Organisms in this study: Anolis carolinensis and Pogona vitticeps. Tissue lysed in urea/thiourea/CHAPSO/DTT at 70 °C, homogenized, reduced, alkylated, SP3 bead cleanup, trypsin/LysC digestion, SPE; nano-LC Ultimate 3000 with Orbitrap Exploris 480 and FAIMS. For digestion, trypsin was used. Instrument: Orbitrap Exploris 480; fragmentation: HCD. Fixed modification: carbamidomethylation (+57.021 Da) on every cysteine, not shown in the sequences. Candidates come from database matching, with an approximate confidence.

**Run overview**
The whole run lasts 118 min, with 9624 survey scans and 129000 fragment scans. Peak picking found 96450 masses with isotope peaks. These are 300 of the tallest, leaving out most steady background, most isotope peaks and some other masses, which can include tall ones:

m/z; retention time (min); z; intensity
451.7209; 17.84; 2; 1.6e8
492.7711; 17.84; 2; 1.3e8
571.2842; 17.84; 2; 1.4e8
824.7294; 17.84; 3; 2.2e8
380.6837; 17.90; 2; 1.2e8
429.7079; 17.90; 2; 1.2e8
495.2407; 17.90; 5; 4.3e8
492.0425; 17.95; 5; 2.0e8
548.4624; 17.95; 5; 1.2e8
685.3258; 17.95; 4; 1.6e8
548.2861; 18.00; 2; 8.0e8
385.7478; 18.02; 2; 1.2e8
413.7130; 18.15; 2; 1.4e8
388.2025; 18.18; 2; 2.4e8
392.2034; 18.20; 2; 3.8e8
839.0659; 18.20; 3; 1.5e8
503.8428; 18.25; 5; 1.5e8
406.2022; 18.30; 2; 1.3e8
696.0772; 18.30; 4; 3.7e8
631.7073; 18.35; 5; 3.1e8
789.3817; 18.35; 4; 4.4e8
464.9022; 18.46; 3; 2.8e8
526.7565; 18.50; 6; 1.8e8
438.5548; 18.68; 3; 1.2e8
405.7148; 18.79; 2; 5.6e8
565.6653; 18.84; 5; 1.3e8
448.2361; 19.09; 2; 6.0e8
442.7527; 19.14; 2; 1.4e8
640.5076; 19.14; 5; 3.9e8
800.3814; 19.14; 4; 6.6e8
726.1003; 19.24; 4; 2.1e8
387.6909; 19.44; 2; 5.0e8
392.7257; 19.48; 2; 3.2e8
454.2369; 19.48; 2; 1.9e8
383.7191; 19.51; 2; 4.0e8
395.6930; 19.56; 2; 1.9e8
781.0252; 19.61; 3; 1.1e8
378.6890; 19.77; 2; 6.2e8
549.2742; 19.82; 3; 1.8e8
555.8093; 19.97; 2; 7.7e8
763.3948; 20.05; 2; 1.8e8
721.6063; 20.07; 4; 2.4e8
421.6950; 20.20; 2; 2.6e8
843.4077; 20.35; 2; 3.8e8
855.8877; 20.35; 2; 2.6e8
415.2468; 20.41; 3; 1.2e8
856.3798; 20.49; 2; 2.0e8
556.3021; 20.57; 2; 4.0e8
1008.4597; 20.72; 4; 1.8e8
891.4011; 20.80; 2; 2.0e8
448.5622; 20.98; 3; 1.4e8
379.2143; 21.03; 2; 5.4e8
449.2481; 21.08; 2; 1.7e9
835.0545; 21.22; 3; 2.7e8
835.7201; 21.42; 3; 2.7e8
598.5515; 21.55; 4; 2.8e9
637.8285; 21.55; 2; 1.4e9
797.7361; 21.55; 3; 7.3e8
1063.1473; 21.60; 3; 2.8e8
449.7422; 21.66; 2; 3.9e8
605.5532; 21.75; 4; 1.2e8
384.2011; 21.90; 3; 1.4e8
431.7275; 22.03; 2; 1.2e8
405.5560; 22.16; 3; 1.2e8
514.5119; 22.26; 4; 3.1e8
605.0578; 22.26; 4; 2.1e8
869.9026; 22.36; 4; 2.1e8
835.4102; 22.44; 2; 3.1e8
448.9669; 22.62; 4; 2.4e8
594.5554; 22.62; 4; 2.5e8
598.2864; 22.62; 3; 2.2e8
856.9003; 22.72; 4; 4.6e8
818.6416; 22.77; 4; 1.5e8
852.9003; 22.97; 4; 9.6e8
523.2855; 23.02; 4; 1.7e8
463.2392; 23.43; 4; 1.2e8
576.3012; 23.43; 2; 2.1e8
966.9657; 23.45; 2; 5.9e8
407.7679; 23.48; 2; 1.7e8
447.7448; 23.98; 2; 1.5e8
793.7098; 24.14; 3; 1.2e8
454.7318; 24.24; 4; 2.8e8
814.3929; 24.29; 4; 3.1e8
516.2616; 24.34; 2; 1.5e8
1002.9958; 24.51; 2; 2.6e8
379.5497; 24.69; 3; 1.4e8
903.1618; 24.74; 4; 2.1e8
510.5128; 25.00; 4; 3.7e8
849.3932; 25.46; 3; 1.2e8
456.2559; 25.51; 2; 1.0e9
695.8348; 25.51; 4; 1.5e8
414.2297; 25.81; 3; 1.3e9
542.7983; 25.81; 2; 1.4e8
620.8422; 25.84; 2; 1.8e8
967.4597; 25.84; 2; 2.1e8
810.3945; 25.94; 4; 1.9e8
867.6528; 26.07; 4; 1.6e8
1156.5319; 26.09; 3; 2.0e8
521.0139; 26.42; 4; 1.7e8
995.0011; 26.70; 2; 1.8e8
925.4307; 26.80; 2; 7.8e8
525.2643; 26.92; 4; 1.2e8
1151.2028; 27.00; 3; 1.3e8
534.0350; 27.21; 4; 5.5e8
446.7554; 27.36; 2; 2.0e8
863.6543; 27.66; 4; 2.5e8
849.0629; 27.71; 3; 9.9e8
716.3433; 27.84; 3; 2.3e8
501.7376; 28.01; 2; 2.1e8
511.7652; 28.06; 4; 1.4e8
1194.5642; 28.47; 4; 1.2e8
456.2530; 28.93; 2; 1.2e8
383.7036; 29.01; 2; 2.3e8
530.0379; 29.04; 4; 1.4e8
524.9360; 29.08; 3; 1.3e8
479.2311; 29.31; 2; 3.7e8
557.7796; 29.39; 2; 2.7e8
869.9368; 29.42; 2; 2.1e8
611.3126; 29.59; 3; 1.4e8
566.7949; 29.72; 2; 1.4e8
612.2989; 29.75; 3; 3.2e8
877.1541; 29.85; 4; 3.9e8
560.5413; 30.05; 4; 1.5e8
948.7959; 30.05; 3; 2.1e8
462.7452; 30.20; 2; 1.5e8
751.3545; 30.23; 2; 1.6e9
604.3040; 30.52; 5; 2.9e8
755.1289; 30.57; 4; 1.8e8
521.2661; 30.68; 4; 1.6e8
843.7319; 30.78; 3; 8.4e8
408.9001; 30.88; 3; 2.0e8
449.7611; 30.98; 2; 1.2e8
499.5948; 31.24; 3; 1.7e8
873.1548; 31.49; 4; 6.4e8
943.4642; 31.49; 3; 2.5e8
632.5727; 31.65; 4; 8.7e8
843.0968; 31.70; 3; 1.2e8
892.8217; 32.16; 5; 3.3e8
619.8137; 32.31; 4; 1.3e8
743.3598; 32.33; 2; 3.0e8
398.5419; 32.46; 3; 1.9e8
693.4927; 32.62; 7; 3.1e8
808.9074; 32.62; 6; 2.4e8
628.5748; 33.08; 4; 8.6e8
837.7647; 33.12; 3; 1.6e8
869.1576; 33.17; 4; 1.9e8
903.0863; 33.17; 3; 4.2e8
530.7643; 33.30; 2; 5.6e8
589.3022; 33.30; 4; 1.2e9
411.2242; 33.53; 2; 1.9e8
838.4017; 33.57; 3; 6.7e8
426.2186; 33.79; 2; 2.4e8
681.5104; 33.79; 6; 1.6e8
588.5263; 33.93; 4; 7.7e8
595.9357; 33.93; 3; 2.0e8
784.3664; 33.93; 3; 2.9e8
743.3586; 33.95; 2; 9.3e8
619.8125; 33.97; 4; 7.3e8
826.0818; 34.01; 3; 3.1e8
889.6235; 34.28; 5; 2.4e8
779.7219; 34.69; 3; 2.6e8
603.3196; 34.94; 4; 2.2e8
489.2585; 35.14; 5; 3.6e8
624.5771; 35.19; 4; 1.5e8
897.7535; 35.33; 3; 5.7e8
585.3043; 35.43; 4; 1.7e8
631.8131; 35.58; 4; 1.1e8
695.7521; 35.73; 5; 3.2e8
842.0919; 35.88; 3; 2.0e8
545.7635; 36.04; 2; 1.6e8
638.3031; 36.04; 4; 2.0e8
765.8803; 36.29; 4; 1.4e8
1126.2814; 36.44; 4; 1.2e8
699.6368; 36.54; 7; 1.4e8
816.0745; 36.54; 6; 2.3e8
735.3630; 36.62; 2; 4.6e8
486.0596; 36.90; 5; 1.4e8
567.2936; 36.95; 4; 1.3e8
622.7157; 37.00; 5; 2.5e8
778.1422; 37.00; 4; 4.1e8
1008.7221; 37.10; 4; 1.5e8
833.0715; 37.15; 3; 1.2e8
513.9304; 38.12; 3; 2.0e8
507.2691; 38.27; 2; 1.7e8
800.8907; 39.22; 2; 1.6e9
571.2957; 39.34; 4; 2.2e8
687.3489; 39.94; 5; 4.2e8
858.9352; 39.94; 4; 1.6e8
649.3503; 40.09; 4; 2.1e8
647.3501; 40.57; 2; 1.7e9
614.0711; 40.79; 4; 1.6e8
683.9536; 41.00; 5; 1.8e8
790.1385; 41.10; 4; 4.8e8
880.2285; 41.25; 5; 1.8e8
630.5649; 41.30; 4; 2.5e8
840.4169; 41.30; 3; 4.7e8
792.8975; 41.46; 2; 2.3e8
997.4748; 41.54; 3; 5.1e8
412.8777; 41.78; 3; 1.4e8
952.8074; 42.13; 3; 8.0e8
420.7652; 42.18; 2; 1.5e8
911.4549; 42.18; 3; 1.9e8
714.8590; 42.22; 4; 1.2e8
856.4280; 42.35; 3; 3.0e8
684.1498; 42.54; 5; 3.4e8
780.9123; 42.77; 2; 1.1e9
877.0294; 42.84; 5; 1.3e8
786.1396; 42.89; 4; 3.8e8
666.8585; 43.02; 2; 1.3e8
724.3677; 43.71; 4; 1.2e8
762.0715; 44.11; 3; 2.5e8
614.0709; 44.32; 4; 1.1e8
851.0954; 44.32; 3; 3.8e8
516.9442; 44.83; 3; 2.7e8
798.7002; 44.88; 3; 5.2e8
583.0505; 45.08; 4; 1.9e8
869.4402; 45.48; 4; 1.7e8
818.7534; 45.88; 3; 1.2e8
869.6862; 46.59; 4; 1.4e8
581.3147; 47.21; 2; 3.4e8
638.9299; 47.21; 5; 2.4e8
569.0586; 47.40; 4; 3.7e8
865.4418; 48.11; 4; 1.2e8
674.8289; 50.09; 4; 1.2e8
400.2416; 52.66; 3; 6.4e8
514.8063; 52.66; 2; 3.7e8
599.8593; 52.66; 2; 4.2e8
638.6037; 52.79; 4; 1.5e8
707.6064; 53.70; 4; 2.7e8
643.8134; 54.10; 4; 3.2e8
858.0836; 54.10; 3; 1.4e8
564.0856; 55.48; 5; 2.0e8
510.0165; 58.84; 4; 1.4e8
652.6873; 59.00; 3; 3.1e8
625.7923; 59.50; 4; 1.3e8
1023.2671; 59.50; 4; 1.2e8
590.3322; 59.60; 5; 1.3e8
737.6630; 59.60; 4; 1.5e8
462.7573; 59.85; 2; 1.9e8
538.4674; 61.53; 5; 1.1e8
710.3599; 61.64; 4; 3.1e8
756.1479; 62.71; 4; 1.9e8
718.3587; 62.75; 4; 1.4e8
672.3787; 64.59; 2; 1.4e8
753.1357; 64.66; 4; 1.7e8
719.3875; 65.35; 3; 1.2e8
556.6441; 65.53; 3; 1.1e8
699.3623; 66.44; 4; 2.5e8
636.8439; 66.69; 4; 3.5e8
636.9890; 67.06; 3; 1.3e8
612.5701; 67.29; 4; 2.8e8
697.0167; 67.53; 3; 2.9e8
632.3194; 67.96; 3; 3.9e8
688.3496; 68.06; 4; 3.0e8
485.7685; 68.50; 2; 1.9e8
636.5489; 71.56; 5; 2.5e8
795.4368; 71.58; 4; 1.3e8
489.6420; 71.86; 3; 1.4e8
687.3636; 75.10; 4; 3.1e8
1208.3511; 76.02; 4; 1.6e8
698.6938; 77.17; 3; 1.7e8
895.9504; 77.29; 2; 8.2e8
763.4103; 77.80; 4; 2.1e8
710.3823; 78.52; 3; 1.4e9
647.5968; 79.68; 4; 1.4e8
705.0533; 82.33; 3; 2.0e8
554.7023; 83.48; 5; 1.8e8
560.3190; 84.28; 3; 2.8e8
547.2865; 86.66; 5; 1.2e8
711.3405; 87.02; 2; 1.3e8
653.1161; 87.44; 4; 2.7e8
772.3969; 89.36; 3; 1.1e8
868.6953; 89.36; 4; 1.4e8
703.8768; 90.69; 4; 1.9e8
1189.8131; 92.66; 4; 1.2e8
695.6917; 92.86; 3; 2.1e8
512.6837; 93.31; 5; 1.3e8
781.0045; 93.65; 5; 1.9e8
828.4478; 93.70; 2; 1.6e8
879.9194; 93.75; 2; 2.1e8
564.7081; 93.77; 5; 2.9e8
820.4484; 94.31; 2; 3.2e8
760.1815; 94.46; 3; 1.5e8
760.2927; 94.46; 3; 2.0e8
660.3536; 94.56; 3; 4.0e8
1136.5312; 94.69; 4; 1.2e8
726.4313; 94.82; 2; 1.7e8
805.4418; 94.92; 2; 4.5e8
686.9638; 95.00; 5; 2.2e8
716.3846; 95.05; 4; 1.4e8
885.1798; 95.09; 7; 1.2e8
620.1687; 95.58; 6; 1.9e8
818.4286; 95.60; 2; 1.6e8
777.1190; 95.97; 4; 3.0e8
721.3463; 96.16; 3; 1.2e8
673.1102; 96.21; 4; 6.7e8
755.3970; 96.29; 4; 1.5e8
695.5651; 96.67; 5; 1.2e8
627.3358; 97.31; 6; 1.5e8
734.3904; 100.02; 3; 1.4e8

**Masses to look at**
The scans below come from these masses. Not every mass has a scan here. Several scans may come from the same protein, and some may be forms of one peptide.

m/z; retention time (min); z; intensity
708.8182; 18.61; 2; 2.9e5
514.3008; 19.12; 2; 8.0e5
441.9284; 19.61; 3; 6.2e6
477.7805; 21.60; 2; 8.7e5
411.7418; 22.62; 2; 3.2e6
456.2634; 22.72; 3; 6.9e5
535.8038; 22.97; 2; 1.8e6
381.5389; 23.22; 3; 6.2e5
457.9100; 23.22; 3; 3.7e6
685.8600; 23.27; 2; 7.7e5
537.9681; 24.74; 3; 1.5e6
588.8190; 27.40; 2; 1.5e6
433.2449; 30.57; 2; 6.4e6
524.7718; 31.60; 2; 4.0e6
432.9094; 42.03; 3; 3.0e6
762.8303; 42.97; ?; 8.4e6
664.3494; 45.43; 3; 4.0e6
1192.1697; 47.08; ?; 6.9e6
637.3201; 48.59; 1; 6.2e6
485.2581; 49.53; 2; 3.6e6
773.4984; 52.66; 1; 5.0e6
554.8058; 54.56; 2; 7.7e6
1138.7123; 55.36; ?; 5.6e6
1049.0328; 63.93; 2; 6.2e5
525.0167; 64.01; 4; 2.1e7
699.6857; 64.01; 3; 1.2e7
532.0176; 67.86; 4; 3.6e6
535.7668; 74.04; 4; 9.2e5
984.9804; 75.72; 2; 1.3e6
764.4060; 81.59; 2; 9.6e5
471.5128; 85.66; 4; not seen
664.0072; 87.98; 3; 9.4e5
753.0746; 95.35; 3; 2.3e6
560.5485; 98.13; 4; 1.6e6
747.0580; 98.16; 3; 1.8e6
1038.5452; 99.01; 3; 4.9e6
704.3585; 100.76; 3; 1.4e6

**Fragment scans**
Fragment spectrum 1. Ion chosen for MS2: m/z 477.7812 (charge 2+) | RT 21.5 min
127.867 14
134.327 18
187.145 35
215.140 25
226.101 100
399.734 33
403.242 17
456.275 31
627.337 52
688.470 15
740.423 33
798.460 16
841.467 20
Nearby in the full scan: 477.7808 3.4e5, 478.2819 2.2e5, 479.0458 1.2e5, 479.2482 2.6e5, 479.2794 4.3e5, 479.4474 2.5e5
Peak identities: 403.242 is y3, 627.337 is y5, 740.423 is y6, 841.467 is y7, 215.140 is b2, 187.145 is a2
Peptide call: ITISHK(+43.01)GR
P(correct): 85%
Other contenders: none close

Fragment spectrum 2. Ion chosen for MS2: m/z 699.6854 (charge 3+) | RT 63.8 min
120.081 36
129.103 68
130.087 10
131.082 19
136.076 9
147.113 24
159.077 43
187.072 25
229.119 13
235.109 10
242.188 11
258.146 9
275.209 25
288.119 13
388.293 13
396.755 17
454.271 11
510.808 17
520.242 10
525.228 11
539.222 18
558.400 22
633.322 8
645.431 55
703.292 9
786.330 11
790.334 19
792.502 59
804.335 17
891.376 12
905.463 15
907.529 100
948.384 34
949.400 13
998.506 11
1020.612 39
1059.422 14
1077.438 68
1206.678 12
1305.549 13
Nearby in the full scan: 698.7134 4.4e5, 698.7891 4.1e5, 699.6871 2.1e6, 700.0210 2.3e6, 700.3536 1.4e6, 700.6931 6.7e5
Peak identities: 147.113 is y1, 275.209 is y2, 388.293 is y3, 558.400 is y5, 645.431 is y6, 792.502 is y7, 396.755 is y7++, 907.529 is y8, 454.271 is y8++, 1020.612 is y9, 510.808 is y9++, 1206.678 is y11, 905.463 is y17++, 998.506 is y19++, 159.077 is b2, 288.119 is b3, 703.292 is b7, 804.335 is b8, 891.376 is b9, 1077.438 is b11, 539.222 is b11++, 1305.549 is b13, 129.103 is y1-H2O, 130.087 is y1-NH3, 786.330 is b8-H2O, 1059.422 is b11-H2O, 131.082 is a2, 187.072 is internal-GE, 229.119 is internal-LD, 235.109 is internal-FS, 242.188 is internal-LK, 258.146 is internal-SGL, 120.081 is immonium F
Peptide call: TGEGKDDTSGELDFSGLLKK
P(correct): 99%
Other contenders: none close

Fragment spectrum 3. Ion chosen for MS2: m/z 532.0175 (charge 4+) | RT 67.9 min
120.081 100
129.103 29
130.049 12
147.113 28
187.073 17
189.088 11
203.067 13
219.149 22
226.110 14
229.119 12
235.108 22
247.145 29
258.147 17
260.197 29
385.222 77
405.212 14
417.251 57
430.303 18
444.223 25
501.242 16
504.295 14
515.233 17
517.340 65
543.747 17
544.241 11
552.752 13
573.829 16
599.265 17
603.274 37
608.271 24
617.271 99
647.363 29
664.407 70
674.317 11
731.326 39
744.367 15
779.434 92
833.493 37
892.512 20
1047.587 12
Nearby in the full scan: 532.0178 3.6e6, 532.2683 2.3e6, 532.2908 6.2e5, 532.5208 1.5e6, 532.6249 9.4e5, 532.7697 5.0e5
Peak identities: 147.113 is y1, 260.197 is y2, 430.303 is y4, 517.340 is y5, 664.407 is y6, 779.434 is y7, 892.512 is y8, 444.223 is b4, 501.242 is b5, 744.367 is b7, 552.752 is b11++, 617.271 is b12++, 731.326 is b14++, 129.103 is y1-H2O, 515.233 is b10-H2O++, 543.747 is b11-H2O++, 544.241 is b11-NH3++, 608.271 is b12-H2O++, 187.073 is internal-GE, 189.088 is internal-TS, 229.119 is internal-LD, 235.108 is internal-FS, 258.147 is internal-SGL, 405.212 is internal-FSGL, 120.081 is immonium F
Peptide call: RTGEGKDDTSGELDFSGLLK
P(correct): 99%
Other contenders: none close

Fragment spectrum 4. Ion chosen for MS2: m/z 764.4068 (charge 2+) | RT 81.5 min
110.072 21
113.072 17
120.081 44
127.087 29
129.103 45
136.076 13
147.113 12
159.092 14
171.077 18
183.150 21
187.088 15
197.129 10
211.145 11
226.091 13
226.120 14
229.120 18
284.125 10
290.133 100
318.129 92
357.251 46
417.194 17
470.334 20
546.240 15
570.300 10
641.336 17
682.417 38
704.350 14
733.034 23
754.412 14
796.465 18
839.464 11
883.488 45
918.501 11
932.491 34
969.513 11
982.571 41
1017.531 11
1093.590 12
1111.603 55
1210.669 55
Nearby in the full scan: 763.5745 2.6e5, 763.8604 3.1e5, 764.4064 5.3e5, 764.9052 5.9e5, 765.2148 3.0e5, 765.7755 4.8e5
Peak identities: 147.113 is y1, 357.251 is y3, 470.334 is y4, 682.417 is y6, 796.465 is y7, 883.488 is y8, 982.571 is y9, 1111.603 is y10, 1210.669 is y11, 318.129 is b2, 417.194 is b3, 546.240 is b4, 129.103 is y1-H2O, 1093.590 is y10-H2O, 290.133 is a2, 183.150 is internal-LP-CO, 211.145 is internal-LP, 229.120 is internal-VE, 159.092 is immonium W
Peptide call: MWVEVSNPDLPIK
P(correct): 90%
Other contenders: none close

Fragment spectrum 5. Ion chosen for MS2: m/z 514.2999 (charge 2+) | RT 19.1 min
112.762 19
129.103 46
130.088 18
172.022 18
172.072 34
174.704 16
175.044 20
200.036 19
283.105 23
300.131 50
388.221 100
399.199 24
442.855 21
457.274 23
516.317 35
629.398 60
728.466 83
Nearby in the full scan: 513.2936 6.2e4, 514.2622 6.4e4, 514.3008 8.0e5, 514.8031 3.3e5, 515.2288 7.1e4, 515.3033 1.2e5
Peak identities: 388.221 is y4, 516.317 is y5, 629.398 is y6, 728.466 is y7, 457.274 is y9++, 172.072 is b2, 300.131 is b3, 399.199 is b4, 129.103 is y1-H2O, 130.088 is y1-NH3, 283.105 is b3-NH3
Peptide call: NGQVIKPSGK
P(correct): 99%
Other contenders: none close

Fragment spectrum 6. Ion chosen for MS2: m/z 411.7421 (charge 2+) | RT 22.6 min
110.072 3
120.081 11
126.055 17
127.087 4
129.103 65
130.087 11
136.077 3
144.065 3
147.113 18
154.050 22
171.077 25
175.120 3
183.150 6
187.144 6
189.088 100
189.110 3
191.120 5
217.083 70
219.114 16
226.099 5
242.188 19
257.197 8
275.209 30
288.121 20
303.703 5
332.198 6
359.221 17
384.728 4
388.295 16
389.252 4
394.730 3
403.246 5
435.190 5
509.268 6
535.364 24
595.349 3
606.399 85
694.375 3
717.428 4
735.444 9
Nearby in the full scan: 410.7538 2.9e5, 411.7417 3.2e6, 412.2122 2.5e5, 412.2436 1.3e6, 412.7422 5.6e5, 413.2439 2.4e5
Peak identities: 147.113 is y1, 275.209 is y2, 388.295 is y3, 535.364 is y4, 606.399 is y5, 303.703 is y5++, 735.444 is y6, 217.083 is b2, 288.121 is b3, 435.190 is b4, 129.103 is y1-H2O, 130.087 is y1-NH3, 257.197 is y2-H2O, 717.428 is y6-H2O, 359.221 is y6-H2O++, 189.088 is a2, 191.120 is internal-AF-CO, 219.114 is internal-AF, 242.188 is internal-IK, 332.198 is internal-AFI, 120.081 is immonium F
Peptide call: SEAFIKK
P(correct): 99%
Other contenders: none close

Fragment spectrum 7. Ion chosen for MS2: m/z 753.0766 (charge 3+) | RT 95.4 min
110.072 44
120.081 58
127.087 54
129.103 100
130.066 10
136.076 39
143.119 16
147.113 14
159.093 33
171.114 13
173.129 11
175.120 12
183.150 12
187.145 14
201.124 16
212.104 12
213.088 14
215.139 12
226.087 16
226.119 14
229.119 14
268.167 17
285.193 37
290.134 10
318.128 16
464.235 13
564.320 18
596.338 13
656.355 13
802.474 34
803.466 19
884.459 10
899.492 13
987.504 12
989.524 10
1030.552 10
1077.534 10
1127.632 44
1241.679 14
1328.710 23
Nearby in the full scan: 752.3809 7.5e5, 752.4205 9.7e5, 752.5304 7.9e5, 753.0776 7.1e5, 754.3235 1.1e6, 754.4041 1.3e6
Peak identities: 147.113 is y1, 464.235 is y3, 802.474 is y6, 1127.632 is y9, 564.320 is y9++, 1241.679 is y10, 1328.710 is y11, 285.193 is b2, 129.103 is y1-H2O, 268.167 is b2-NH3, 159.093 is immonium W
Peptide call: IK(+43.01)MWVEVSNPDLPIKWMK
P(correct): 40%
Other contenders: none close

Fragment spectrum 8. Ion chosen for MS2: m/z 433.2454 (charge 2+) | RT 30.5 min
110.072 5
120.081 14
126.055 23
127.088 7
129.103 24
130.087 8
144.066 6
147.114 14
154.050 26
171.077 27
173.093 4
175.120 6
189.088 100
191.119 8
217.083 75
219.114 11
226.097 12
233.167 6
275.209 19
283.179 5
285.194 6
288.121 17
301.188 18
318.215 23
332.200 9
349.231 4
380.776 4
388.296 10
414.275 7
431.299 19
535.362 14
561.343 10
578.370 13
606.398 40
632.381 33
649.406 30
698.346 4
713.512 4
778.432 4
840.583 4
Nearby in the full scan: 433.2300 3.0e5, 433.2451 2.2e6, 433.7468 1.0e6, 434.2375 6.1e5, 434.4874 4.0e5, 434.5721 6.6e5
Compared with scan 6, this peptide measures about 43.01 Da heavier. Shared peaks include that scan's b2, b3 and y1. Shifted by that mass: that scan's y2 to 318.215, y3 to 431.299, y4 to 578.370, y5 to 649.406.
Peak identities: 147.114 is y1, 318.215 is y2, 431.299 is y3, 578.370 is y4, 649.406 is y5, 217.083 is b2, 288.121 is b3, 129.103 is y1-H2O, 130.087 is y1-NH3, 301.188 is y2-NH3, 414.275 is y3-NH3, 561.343 is y4-NH3, 632.381 is y5-NH3, 189.088 is a2, 191.119 is internal-AF-CO, 219.114 is internal-AF, 285.194 is internal-IK(+43.01), 332.200 is internal-AFI, 120.081 is immonium F
Peptide call: SEAFIK(+43.01)K
P(correct): 90%
Other contenders: none close

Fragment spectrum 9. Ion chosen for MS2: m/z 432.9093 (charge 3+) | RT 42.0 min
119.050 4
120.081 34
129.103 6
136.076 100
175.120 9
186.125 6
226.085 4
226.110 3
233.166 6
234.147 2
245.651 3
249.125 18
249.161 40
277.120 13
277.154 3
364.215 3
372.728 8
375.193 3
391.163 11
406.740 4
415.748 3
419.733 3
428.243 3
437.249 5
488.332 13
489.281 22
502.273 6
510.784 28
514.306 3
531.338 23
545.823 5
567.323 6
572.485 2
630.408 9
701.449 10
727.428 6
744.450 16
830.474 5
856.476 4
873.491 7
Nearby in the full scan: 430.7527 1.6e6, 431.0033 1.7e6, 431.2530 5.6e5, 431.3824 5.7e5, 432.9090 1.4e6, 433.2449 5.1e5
Peak identities: 175.120 is y1, 531.338 is y4, 630.408 is y5, 744.450 is y6, 372.728 is y6++, 873.491 is y7, 437.249 is y7++, 510.784 is y8++, 567.323 is y9++, 277.154 is b2, 514.306 is y4-NH3, 727.428 is y6-NH3, 364.215 is y6-NH3++, 428.243 is y7-H2O++, 502.273 is y8-NH3++, 249.161 is a2, 249.125 is internal-FE-CO, 277.120 is internal-FE, 391.163 is internal-FEN, 120.081 is immonium F, 136.076 is immonium Y
Peptide call: YIFENVGK(+43.01)KR
P(correct): 55%
Other contenders: YIFENVGKK(+43.01)R (prob. 30%)

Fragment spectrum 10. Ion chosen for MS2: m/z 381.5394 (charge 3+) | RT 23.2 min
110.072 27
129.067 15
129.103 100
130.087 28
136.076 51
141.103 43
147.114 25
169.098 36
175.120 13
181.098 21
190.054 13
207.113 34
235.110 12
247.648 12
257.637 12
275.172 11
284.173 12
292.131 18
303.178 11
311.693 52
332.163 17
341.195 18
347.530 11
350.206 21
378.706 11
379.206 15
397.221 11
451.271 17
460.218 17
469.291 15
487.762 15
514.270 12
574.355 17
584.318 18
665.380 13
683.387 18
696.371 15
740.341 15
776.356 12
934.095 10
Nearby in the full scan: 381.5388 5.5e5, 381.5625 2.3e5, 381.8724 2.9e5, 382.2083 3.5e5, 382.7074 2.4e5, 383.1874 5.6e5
Peak identities: 147.114 is y1, 284.173 is y2, 341.195 is y3, 469.291 is y4, 584.318 is y5, 683.387 is y6, 487.762 is y8++, 169.098 is b2, 332.163 is b3, 460.218 is b4, 129.103 is y1-H2O, 130.087 is y1-NH3, 665.380 is y6-H2O, 397.221 is y7-H2O++, 514.270 is y9-H2O++, 141.103 is a2, 207.113 is internal-AY-CO, 235.110 is internal-AY, 292.131 is internal-YQ, 110.072 is immonium H, 136.076 is immonium Y
Peptide call: PAYQVDKGHK
P(correct): 99%
Other contenders: none close

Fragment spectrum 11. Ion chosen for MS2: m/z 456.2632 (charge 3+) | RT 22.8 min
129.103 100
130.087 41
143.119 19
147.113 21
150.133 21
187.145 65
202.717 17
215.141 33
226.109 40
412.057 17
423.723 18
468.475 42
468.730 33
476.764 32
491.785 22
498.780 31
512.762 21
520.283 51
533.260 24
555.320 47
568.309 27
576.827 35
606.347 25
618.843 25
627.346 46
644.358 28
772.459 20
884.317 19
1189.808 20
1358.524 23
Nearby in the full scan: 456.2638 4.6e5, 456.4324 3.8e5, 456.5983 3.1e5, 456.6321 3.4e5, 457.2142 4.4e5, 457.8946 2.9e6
Peak identities: 147.113 is y1, 644.358 is y5, 476.764 is y7++, 520.283 is y8++, 576.827 is y9++, 627.346 is y10++, 215.141 is b2, 129.103 is y1-H2O, 130.087 is y1-NH3, 568.309 is y9-NH3++, 618.843 is y10-NH3++, 187.145 is a2
Peptide call: ITISHK(+43.01)GRFHK
P(correct): 40%
Other contenders: none close

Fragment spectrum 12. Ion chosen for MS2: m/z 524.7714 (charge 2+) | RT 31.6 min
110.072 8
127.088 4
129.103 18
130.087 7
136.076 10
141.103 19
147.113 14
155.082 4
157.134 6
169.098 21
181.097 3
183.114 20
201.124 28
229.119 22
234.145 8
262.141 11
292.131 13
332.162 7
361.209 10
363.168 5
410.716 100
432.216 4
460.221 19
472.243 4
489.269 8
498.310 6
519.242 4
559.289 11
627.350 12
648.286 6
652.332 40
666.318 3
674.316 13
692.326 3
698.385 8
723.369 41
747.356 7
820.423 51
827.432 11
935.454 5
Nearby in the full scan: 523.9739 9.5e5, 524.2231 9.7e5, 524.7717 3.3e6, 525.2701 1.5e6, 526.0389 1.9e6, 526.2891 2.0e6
Peak identities: 147.113 is y1, 262.141 is y2, 361.209 is y3, 489.269 is y4, 652.332 is y5, 723.369 is y6, 820.423 is y7, 410.716 is y7++, 935.454 is y8, 229.119 is b2, 129.103 is y1-H2O, 130.087 is y1-NH3, 472.243 is y4-NH3, 201.124 is a2, 141.103 is internal-PA-CO, 169.098 is internal-PA, 292.131 is internal-YQ, 332.162 is internal-PAY, 363.168 is internal-AYQ, 460.221 is internal-PAYQ, 559.289 is internal-PAYQV, 674.316 is internal-PAYQVD, 136.076 is immonium Y
Peptide call: LDPAYQVDK
P(correct): 99%
Other contenders: none close

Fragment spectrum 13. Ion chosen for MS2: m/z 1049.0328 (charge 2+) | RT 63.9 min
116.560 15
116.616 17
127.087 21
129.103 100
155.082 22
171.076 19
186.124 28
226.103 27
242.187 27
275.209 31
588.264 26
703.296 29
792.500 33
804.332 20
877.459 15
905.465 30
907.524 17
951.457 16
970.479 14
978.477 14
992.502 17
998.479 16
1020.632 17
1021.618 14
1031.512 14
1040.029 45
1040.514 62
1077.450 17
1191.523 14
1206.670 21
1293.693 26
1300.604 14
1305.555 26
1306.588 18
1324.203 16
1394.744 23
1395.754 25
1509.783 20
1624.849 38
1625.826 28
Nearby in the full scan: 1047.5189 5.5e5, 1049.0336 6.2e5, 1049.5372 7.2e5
Same neutral mass as scan 2, in a different charge state and at about the same time. Recurring here: scan 2's b8, b11, b13, y2, y7, y8, y11 and y17++.
Peak identities: 275.209 is y2, 792.500 is y7, 907.524 is y8, 1206.670 is y11, 1293.693 is y12, 1394.744 is y13, 1509.783 is y14, 905.465 is y17++, 998.479 is y19++, 588.264 is b6, 703.296 is b7, 804.332 is b8, 1077.450 is b11, 1305.555 is b13, 129.103 is y1-H2O, 1040.029 is precursor-H2O++, 1040.514 is precursor-NH3++, 186.124 is internal-GK, 242.187 is internal-LK, 1395.754 is y13 isotope
Peptide call: TGEGKDDTSGELDFSGLLKK
P(correct): 90%
Other contenders: none close

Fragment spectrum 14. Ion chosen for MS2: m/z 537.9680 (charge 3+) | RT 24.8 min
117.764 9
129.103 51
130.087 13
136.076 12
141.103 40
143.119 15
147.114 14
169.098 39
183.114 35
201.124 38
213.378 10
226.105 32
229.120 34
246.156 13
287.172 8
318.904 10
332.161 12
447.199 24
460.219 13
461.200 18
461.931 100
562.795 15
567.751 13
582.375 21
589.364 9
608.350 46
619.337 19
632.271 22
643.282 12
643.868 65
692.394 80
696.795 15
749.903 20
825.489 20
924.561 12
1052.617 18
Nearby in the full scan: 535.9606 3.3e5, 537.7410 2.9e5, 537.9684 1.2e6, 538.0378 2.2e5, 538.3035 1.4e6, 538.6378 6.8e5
Against scan 12, the neutral mass is about 563.35 Da heavier. The peaks in common include that scan's b2 and y1. Moved by the same mass, divided by the ion's charge: that scan's y2 to 825.489 (y7 here), y3 to 924.561 (y8 here), y4 to 1052.617 (y9 here), y7++ to 692.394 (y12++ here).
Peak identities: 147.114 is y1, 582.375 is y5, 825.489 is y7, 924.561 is y8, 1052.617 is y9, 608.350 is y10++, 643.868 is y11++, 692.394 is y12++, 461.931 is y12+++, 749.903 is y13++, 229.120 is b2, 129.103 is y1-H2O, 130.087 is y1-NH3, 201.124 is a2, 141.103 is internal-PA-CO, 169.098 is internal-PA, 332.161 is internal-PAY, 460.219 is internal-PAYQ, 136.076 is immonium Y
Peptide call: LDPAYQVDKGHKIK
P(correct): 99%
Other contenders: none close

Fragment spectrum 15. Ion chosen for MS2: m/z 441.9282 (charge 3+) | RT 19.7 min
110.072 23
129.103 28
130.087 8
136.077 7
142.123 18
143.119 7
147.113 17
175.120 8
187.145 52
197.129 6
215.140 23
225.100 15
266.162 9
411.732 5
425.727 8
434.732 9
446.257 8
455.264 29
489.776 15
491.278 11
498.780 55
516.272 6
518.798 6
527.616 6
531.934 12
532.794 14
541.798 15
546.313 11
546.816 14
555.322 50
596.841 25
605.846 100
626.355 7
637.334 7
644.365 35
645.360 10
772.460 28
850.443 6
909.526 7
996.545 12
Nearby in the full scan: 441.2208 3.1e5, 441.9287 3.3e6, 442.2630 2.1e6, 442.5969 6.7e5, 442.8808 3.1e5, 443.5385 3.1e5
Relative to scan 1, this peptide measures about 369.21 Da heavier. The peaks in common include that scan's b2. Moved by the same mass: that scan's y3 to 772.460 (y6 here), y5 to 996.545 (y8 here).
Peak identities: 147.113 is y1, 644.365 is y5, 772.460 is y6, 909.526 is y7, 455.264 is y7++, 996.545 is y8, 498.780 is y8++, 555.322 is y9++, 605.846 is y10++, 215.140 is b2, 129.103 is y1-H2O, 130.087 is y1-NH3, 266.162 is y2-H2O, 489.776 is y8-H2O++, 546.313 is y9-H2O++, 596.841 is y10-H2O++, 197.129 is b2-H2O, 187.145 is a2, 225.100 is internal-SH, 110.072 is immonium H, 546.816 is y9-H2O++ isotope
Peptide call: ITISHKGRFHK
P(correct): 99%
Other contenders: none close

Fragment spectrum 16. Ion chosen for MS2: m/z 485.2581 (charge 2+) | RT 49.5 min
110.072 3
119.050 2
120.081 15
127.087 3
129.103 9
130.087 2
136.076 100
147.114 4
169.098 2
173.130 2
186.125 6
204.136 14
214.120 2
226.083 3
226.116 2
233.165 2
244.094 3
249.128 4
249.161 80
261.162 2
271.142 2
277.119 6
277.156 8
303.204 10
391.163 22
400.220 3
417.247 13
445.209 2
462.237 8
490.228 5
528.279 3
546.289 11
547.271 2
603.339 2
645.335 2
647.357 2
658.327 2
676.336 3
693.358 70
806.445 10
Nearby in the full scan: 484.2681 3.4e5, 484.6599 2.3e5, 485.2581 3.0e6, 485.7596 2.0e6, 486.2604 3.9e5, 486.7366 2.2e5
Peak identities: 147.114 is y1, 204.136 is y2, 303.204 is y3, 417.247 is y4, 546.289 is y5, 693.358 is y6, 806.445 is y7, 277.156 is b2, 129.103 is y1-H2O, 130.087 is y1-NH3, 186.125 is y2-H2O, 400.220 is y4-NH3, 528.279 is y5-H2O, 676.336 is y6-NH3, 249.161 is a2, 214.120 is internal-NV, 226.083 is internal-EN-H2O, 233.165 is internal-IF-CO, 244.094 is internal-EN, 261.162 is internal-IF, 271.142 is internal-NVG, 277.119 is internal-FE, 391.163 is internal-FEN, 120.081 is immonium F, 136.076 is immonium Y
Peptide call: YIFENVGK
P(correct): 99%
Other contenders: none close

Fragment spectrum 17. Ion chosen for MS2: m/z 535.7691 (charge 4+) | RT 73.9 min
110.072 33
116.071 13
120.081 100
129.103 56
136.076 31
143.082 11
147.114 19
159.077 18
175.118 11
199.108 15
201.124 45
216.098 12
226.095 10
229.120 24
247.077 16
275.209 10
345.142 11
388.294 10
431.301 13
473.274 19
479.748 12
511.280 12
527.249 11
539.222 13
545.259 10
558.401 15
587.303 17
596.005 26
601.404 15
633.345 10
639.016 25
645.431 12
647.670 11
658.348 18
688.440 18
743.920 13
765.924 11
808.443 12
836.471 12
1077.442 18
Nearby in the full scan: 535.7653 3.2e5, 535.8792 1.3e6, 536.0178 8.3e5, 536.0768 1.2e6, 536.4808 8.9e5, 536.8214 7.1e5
Peak identities: 147.114 is y1, 431.301 is y3, 601.404 is y5, 688.440 is y6, 159.077 is b2, 345.142 is b4, 1077.442 is b11, 539.222 is b11++, 129.103 is y1-H2O, 120.081 is immonium F
Peptide call: TGEGKDDTSGELDFSGLLK(+43.01)K
P(correct): 25%
Other contenders: TGEGK(+43.01)DDTSGELDFSGLLKK (prob. 10%)

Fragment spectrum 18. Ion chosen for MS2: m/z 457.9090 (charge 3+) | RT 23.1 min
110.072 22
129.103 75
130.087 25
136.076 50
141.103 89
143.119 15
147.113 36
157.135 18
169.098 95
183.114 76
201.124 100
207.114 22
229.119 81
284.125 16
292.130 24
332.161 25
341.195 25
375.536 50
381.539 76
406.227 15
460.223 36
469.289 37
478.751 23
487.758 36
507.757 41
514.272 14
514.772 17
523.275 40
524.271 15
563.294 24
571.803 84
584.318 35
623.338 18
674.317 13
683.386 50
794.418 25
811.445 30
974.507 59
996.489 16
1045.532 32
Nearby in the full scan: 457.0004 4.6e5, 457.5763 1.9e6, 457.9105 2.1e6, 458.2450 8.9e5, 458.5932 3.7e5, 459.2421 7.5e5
Peak identities: 147.113 is y1, 341.195 is y3, 469.289 is y4, 584.318 is y5, 683.386 is y6, 811.445 is y7, 406.227 is y7++, 974.507 is y8, 487.758 is y8++, 523.275 is y9++, 571.803 is y10++, 381.539 is y10+++, 229.119 is b2, 129.103 is y1-H2O, 130.087 is y1-NH3, 794.418 is y7-NH3, 478.751 is y8-H2O++, 514.272 is y9-H2O++, 563.294 is y10-NH3++, 201.124 is a2, 141.103 is internal-PA-CO, 169.098 is internal-PA, 284.125 is internal-DPA, 292.130 is internal-YQ, 332.161 is internal-PAY, 460.223 is internal-PAYQ, 674.317 is internal-PAYQVD, 110.072 is immonium H, 136.076 is immonium Y, 514.772 is y9-H2O++ isotope
Peptide call: LDPAYQVDKGHK at M+1
P(correct): 99%
Other contenders: none close

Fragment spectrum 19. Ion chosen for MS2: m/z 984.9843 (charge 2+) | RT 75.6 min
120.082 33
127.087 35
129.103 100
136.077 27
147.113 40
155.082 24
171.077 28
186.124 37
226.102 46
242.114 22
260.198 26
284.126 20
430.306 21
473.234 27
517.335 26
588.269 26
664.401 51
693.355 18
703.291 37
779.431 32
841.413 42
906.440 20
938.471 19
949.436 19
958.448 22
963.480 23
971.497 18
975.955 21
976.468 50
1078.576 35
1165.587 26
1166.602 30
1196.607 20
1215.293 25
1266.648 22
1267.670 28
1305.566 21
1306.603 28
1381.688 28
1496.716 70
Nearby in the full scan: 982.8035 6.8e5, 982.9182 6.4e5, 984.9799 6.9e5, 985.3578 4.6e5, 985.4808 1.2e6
Against scan 2, this peptide measures about 128.08 Da lighter. Shared peaks include scan 2's b7, b13 and y1. Moved by the same mass, divided by the ion's charge: that scan's y8 to 779.431 (y7 here), y11 to 1078.576 (y10 here), y17++ to 841.413 (y16++ here).
Peak identities: 147.113 is y1, 260.198 is y2, 430.306 is y4, 517.335 is y5, 664.401 is y6, 779.431 is y7, 1078.576 is y10, 1165.587 is y11, 1266.648 is y12, 1381.688 is y13, 1496.716 is y14, 841.413 is y16++, 473.234 is b5, 588.269 is b6, 703.291 is b7, 1305.566 is b13, 129.103 is y1-H2O, 975.955 is precursor-H2O++, 976.468 is precursor-NH3++, 186.124 is internal-GK, 120.082 is immonium F
Peptide call: TGEGKDDTSGELDFSGLLK
P(correct): 99%
Other contenders: none close

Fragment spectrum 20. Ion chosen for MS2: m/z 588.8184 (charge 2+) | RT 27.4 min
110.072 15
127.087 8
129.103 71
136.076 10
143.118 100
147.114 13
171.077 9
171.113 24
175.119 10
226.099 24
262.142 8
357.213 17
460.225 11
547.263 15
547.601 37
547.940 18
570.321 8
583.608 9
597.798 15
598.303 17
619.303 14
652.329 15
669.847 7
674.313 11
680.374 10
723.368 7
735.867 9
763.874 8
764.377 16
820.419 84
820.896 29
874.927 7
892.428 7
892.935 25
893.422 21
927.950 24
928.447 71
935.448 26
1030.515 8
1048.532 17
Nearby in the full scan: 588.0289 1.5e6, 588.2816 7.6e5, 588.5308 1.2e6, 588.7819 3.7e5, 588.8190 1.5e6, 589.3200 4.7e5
Relative to scan 12, the neutral mass is about 128.09 Da heavier. Recurring here: that scan's y1, y2, y5, y6, y7 and y8. Moved by the same mass: scan 12's b2 to 357.213 (b3 here).
Peak identities: 147.114 is y1, 262.142 is y2, 652.329 is y5, 723.368 is y6, 820.419 is y7, 935.448 is y8, 1048.532 is y9, 357.213 is b3, 1030.515 is b9, 129.103 is y1-H2O, 674.313 is internal-PAYQVD, 136.076 is immonium Y
Peptide call: KLDPAYQVDK
P(correct): 99%
Other contenders: none close

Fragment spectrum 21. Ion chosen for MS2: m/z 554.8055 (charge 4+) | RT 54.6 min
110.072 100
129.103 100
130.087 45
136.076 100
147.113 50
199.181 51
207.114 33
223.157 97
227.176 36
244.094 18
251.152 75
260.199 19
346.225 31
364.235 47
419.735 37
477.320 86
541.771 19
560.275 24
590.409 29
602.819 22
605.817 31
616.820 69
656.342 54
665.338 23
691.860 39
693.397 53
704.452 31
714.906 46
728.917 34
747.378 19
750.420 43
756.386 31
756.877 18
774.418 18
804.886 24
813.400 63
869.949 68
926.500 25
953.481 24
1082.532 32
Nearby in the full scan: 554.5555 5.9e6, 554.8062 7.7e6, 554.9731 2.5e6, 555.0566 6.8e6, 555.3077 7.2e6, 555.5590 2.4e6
Peak identities: 147.113 is y1, 260.199 is y2, 419.735 is y7++, 953.481 is y8, 1082.532 is y9, 541.771 is y9++, 605.817 is y10++, 656.342 is y11++, 691.860 is y12++, 756.386 is y13++, 813.400 is y14++, 869.949 is y15++, 926.500 is y16++, 251.152 is b2, 364.235 is b3, 477.320 is b4, 590.409 is b5, 704.452 is b6, 129.103 is y1-H2O, 130.087 is y1-NH3, 747.378 is y13-H2O++, 804.886 is y14-NH3++, 346.225 is b3-H2O, 223.157 is a2, 199.181 is internal-IL-CO, 227.176 is internal-IL, 244.094 is internal-NE, 110.072 is immonium H, 136.076 is immonium Y
Peptide call: HILIINEATKEDAGRYMIK at M+1
P(correct): 99%
Other contenders: none close

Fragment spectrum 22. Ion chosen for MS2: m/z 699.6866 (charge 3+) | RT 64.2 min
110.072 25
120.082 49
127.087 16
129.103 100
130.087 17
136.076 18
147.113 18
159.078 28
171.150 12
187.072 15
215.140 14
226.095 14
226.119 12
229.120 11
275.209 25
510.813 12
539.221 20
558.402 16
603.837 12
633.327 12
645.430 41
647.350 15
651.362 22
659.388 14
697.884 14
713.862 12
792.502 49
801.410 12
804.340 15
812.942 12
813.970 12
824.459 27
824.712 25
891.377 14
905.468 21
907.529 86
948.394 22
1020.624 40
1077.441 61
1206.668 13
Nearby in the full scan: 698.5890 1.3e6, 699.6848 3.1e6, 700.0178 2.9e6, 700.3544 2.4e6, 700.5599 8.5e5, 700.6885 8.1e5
Same precursor as scan 2 and at about the same time. Shared peaks include scan 2's y5, y6, y7, y8, y9, y9++, y11 and y17++.
Peak identities: 147.113 is y1, 275.209 is y2, 558.402 is y5, 645.430 is y6, 792.502 is y7, 907.529 is y8, 1020.624 is y9, 510.813 is y9++, 1206.668 is y11, 603.837 is y11++, 647.350 is y12++, 697.884 is y13++, 905.468 is y17++, 159.078 is b2, 804.340 is b8, 891.377 is b9, 948.394 is b10, 1077.441 is b11, 539.221 is b11++, 129.103 is y1-H2O, 130.087 is y1-NH3, 187.072 is internal-GE, 229.120 is internal-LD, 120.082 is immonium F
Peptide call: TGEGKDDTSGELDFSGLLKK
P(correct): 99%
Other contenders: none close

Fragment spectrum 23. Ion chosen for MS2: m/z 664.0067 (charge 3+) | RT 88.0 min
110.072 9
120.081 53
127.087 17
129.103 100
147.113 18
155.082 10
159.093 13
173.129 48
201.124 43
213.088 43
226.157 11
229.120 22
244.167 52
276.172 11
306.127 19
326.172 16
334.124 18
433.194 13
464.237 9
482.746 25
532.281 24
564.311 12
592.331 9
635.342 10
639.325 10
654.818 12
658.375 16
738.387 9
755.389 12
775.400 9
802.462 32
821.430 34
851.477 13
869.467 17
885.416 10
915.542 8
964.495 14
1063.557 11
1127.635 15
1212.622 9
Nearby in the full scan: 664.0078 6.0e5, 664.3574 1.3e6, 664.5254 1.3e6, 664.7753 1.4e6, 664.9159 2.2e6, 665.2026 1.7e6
Peak identities: 147.113 is y1, 464.237 is y3, 592.331 is y4, 802.462 is y6, 915.542 is y7, 1127.635 is y9, 334.124 is b2, 433.194 is b3, 129.103 is y1-H2O, 306.127 is a2, 159.093 is immonium W
Peptide call: M(+15.99)WVEVSNPDLPIKWMK at M+1
P(correct): 90%
Other contenders: MW(+15.99)VEVSNPDLPIKWMK at M+1 (prob. 5%)

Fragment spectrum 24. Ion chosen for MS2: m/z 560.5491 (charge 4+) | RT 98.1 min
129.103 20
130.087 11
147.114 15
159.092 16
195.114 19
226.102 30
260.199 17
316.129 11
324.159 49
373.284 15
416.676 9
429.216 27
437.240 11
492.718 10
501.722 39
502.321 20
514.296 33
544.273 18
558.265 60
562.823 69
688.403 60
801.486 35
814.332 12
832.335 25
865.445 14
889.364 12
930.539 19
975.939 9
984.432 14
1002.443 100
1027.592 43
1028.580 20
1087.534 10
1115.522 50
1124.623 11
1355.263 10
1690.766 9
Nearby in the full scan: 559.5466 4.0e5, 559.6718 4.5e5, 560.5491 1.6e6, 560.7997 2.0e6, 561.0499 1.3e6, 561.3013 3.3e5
Peak identities: 147.114 is y1, 260.199 is y2, 373.284 is y3, 502.321 is y4, 688.403 is y5, 801.486 is y6, 930.539 is y7, 1027.592 is y8, 514.296 is y8++, 1124.623 is y9, 562.823 is y9++, 129.103 is b2++, 832.335 is b7, 416.676 is b7++, 1002.443 is b9, 501.722 is b9++, 1115.522 is b10, 558.265 is b10++, 130.087 is y1-NH3, 814.332 is b7-H2O, 984.432 is b9-H2O, 492.718 is b9-H2O++, 1087.534 is a10, 195.114 is internal-PP, 316.129 is internal-WE, 429.216 is internal-EIW, 437.240 is internal-IPPE, 159.092 is immonium W
Peptide call: KKDDDDDLGIPPEIWELLK
P(correct): 99%
Other contenders: none close

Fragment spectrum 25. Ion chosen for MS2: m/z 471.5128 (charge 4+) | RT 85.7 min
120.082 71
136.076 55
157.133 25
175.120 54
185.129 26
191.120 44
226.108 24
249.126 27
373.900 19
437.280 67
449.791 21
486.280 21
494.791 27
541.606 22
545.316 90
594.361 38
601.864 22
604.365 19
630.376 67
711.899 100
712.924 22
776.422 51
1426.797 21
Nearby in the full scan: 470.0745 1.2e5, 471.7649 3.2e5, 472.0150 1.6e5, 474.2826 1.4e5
Peak identities: 175.120 is y1, 604.365 is y5, 437.280 is y7++, 494.791 is y8++, 545.316 is y9++, 601.864 is y10++, 630.376 is y11++, 711.899 is y12++, 776.422 is y13++, 185.129 is b2, 486.280 is y8-NH3++, 157.133 is a2, 120.082 is immonium F, 136.076 is immonium Y
Peptide call: IAFEYGITDLRGMLKR
P(correct): 99%
Other contenders: none close

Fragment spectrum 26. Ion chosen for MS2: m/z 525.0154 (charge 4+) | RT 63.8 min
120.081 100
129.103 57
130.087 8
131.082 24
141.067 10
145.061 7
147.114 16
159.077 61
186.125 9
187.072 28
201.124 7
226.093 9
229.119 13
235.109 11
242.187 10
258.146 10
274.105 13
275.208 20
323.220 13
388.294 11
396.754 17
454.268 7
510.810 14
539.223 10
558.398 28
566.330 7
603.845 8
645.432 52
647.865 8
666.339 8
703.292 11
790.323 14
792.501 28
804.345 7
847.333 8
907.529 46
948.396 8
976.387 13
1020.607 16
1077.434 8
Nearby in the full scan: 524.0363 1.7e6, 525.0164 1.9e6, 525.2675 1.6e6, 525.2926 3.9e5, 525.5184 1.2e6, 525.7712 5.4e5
Same neutral mass as scan 2, at another charge and at about the same time. The peaks in common include that scan's y5, y6, y7, y7++, y8, y8++, y9 and y9++.
Peak identities: 147.114 is y1, 275.208 is y2, 388.294 is y3, 558.398 is y5, 645.432 is y6, 323.220 is y6++, 792.501 is y7, 396.754 is y7++, 907.529 is y8, 454.268 is y8++, 1020.607 is y9, 510.810 is y9++, 603.845 is y11++, 159.077 is b2, 703.292 is b7, 804.345 is b8, 948.396 is b10, 1077.434 is b11, 539.223 is b11++, 129.103 is y1-H2O, 130.087 is y1-NH3, 566.330 is y10-H2O++, 141.067 is b2-H2O, 790.323 is b16-NH3++, 131.082 is a2, 145.061 is internal-SG, 186.125 is internal-GK, 187.072 is internal-GE, 201.124 is internal-LD-CO, 229.119 is internal-LD, 235.109 is internal-FS, 242.187 is internal-LK, 258.146 is internal-SGL, 274.105 is internal-SGE, 120.081 is immonium F
Peptide call: TGEGKDDTSGELDFSGLLKK
P(correct): 99%
Other contenders: none close

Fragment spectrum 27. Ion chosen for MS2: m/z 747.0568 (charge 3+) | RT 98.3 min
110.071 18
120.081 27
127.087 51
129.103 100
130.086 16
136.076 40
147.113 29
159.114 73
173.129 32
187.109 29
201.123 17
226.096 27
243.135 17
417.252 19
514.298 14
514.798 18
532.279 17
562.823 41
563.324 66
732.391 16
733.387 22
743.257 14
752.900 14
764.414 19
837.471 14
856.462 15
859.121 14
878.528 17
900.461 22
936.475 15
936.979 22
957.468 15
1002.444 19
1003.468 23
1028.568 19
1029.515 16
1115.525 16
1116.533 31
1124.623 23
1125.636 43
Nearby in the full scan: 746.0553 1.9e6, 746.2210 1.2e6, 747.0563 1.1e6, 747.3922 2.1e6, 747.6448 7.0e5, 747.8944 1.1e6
Same neutral mass as scan 24, at another charge and at about the same time. Shared peaks include scan 24's b2++, b9, b10, y1, y8++ and y9++.
Peak identities: 147.113 is y1, 514.298 is y8++, 562.823 is y9++, 129.103 is b2++, 1002.444 is b9, 1115.525 is b10, 130.086 is y1-NH3, 514.798 is y8++ isotope
Peptide call: KKDDDDDLGIPPEIWELLK
P(correct): 90%
Other contenders: none close

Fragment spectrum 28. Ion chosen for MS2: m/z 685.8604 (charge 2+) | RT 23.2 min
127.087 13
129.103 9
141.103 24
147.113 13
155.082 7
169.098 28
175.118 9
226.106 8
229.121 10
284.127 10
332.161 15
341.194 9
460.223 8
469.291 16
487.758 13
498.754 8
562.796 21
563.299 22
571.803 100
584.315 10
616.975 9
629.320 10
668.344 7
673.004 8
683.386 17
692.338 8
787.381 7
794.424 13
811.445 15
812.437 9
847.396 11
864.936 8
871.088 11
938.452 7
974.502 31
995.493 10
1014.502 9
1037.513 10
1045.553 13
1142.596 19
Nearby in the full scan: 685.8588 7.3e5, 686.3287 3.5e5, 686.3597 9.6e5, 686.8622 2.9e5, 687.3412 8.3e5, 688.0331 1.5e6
Compared with scan 10, the neutral mass is about 228.11 Da heavier. Shared peaks include scan 10's y1, y3, y4, y5, y6 and y8++.
Peak identities: 147.113 is y1, 341.194 is y3, 469.291 is y4, 584.315 is y5, 683.386 is y6, 811.445 is y7, 974.502 is y8, 487.758 is y8++, 1045.553 is y9, 1142.596 is y10, 571.803 is y10++, 629.320 is y11++, 229.121 is b2, 129.103 is y1-H2O, 794.424 is y7-NH3, 562.796 is y10-H2O++, 563.299 is y10-NH3++, 141.103 is internal-PA-CO, 169.098 is internal-PA, 284.127 is internal-DPA, 332.161 is internal-PAY, 460.223 is internal-PAYQ
Peptide call: LDPAYQVDKGHK
P(correct): 99%
Other contenders: none close

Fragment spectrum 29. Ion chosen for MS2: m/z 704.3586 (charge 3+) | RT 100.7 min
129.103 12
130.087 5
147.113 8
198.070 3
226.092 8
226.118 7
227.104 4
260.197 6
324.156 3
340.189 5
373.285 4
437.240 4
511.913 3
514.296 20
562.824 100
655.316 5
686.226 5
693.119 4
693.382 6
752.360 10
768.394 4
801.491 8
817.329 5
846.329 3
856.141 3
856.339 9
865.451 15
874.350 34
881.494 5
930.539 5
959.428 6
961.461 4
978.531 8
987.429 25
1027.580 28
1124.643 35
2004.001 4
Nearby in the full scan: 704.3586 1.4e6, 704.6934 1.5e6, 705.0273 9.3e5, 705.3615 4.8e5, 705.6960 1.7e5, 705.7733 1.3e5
Compared with scan 27, this peptide measures about 128.09 Da lighter. The peaks in common include scan 27's y1, y8++ and y9++. Moved by the same mass: that scan's b9 to 874.350 (b8 here), b10 to 987.429 (b9 here).
Peak identities: 147.113 is y1, 260.197 is y2, 373.285 is y3, 801.491 is y6, 930.539 is y7, 1027.580 is y8, 514.296 is y8++, 1124.643 is y9, 562.824 is y9++, 817.329 is b7, 874.350 is b8, 987.429 is b9, 129.103 is y1-H2O, 130.087 is y1-NH3, 226.118 is b2-H2O, 227.104 is b2-NH3, 686.226 is b6-H2O, 856.339 is b8-H2O, 324.156 is internal-PPE, 340.189 is internal-PEI, 437.240 is internal-IPPE, 655.316 is internal-PEIWE, 752.360 is internal-PPEIWE, 768.394 is internal-PEIWEL
Peptide call: KDDDDDLGIPPEIWELLK
P(correct): 99%
Other contenders: none close

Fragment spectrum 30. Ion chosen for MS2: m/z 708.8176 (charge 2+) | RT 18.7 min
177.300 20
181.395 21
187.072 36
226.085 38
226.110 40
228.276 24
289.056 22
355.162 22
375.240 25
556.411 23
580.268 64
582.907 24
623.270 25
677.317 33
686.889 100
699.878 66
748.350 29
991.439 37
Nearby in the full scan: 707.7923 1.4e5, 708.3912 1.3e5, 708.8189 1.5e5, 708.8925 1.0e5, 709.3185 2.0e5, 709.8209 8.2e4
Peak identities: 677.317 is y6, 748.350 is y7, 991.439 is y9, 580.268 is y11++, 187.072 is b2, 355.162 is b4
Peptide call: ADAPADQASEGEQK
P(correct): 90%
Other contenders: none close

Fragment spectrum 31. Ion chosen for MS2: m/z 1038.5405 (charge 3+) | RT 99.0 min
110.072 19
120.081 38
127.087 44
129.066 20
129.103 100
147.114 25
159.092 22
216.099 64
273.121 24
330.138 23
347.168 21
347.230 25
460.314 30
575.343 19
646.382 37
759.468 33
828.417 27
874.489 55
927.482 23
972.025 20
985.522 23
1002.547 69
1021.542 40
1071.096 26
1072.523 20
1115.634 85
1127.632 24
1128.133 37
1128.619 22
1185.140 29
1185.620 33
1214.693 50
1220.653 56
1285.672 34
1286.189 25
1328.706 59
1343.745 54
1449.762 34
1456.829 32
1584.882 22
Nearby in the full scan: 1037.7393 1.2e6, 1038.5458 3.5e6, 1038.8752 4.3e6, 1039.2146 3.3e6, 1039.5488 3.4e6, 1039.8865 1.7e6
Peak identities: 147.114 is y1, 347.230 is y3, 460.314 is y4, 575.343 is y5, 646.382 is y6, 759.468 is y7, 874.489 is y8, 1002.547 is y9, 1115.634 is y10, 1214.693 is y11, 1343.745 is y12, 1456.829 is y13, 1584.882 is y14, 972.025 is y17++, 1021.542 is y18++, 1071.096 is y19++, 1127.632 is y20++, 1185.140 is y21++, 1220.653 is y22++, 1328.706 is y24++, 1449.762 is y27++, 216.099 is b2, 273.121 is b3, 330.138 is b4, 129.103 is y1-H2O, 985.522 is y9-NH3, 1128.133 is y20++ isotope
Peptide call: TNGGQSEADLVVDDKQLEVLQDIADLTVK
P(correct): 99%
Other contenders: none close

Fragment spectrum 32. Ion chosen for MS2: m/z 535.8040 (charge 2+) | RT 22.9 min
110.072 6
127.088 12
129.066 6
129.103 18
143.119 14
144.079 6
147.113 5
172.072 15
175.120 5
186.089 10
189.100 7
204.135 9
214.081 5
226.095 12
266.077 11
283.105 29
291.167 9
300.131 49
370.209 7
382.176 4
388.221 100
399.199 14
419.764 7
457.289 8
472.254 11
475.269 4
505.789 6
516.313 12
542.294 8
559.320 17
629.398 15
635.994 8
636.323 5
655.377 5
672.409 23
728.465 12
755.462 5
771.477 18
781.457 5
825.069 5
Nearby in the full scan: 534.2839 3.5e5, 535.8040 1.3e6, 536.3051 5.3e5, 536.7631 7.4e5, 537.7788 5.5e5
Against scan 5, the neutral mass is about 43.01 Da heavier. Shared peaks include that scan's b2, b3, b4 and y4. Moved by the same mass: scan 5's y5 to 559.320, y6 to 672.409, y7 to 771.477.
Peak identities: 147.113 is y1, 204.135 is y2, 291.167 is y3, 388.221 is y4, 559.320 is y5, 672.409 is y6, 771.477 is y7, 172.072 is b2, 300.131 is b3, 399.199 is b4, 129.103 is y1-H2O, 370.209 is y4-H2O, 542.294 is y5-NH3, 655.377 is y6-NH3, 283.105 is b3-NH3, 382.176 is b4-NH3, 144.079 is a2, 186.089 is internal-GQ
Peptide call: NGQVIK(+43.01)PSGK
P(correct): 90%
Other contenders: none close

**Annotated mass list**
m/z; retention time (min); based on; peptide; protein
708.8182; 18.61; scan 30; ADAPADQASEGEQK; MYBPC2
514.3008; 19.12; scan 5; NGQVIKPSGK; MYBPC2
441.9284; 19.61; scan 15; ITISHKGRFHK; MYBPC2
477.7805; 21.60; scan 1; ITISHK(+43.01)GR; MYBPC2
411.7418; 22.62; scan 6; SEAFIKK; MYBPC2
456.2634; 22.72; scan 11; ITISHK(+43.01)GRFHK (only a guess); MYBPC2, if the peptide is right
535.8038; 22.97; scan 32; NGQVIK(+43.01)PSGK; MYBPC2
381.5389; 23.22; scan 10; PAYQVDKGHK; MYBPC2
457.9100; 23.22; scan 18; LDPAYQVDKGHK at M+1; MYBPC2
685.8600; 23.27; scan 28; LDPAYQVDKGHK; MYBPC2
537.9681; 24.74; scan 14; LDPAYQVDKGHKIK; MYBPC2
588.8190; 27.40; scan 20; KLDPAYQVDK; MYBPC2
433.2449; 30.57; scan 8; SEAFIK(+43.01)K; MYBPC2
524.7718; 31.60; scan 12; LDPAYQVDK; MYBPC2
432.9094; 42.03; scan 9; YIFENVGK(+43.01)KR (site uncertain); MYBPC2
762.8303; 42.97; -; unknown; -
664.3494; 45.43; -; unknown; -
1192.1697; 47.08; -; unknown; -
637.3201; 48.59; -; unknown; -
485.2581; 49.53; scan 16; YIFENVGK; MYBPC2
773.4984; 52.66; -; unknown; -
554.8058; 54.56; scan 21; HILIINEATKEDAGRYMIK at M+1; MYBPC2
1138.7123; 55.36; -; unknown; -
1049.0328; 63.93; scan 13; TGEGKDDTSGELDFSGLLKK; MYBPC2
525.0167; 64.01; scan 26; TGEGKDDTSGELDFSGLLKK; MYBPC2
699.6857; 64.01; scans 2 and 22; TGEGKDDTSGELDFSGLLKK; MYBPC2
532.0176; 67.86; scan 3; RTGEGKDDTSGELDFSGLLK; MYBPC2
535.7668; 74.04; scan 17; TGEGKDDTSGELDFSGLLK(+43.01)K (only a guess); MYBPC2, if the peptide is right
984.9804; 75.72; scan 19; TGEGKDDTSGELDFSGLLK; MYBPC2
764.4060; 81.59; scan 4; MWVEVSNPDLPIK; MYBPC2
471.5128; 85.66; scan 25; IAFEYGITDLRGMLKR; MYBPC2
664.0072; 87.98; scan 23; M(+15.99)WVEVSNPDLPIKWMK at M+1 (site uncertain); MYBPC2
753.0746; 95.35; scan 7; IK(+43.01)MWVEVSNPDLPIKWMK (only a guess); MYBPC2, if the peptide is right
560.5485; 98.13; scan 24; KKDDDDDLGIPPEIWELLK; MYBPC2
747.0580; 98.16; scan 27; KKDDDDDLGIPPEIWELLK; MYBPC2
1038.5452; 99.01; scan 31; TNGGQSEADLVVDDKQLEVLQDIADLTVK; MYBPC2
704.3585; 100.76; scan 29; KDDDDDLGIPPEIWELLK; MYBPC2

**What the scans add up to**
- Scans 1, 2, 3, 4, 5, 6, 8, 9, 10, 12, 13, 14, 15, 16, 18, 19, 20, 21, 22, 23, 24, 25, 26, 27, 28, 29, 30, 31 and 32: 22 peptides of Myosin-binding protein C, fast-type isoform X1 (MYBPC2, A0A6J0UT60). These scans cover residues 30-43, 169-189, 203-221, 232-247, 258-314, 405-452 and 485-495 of its 1143 residues. Scans 7, 11 and 17 may belong here too.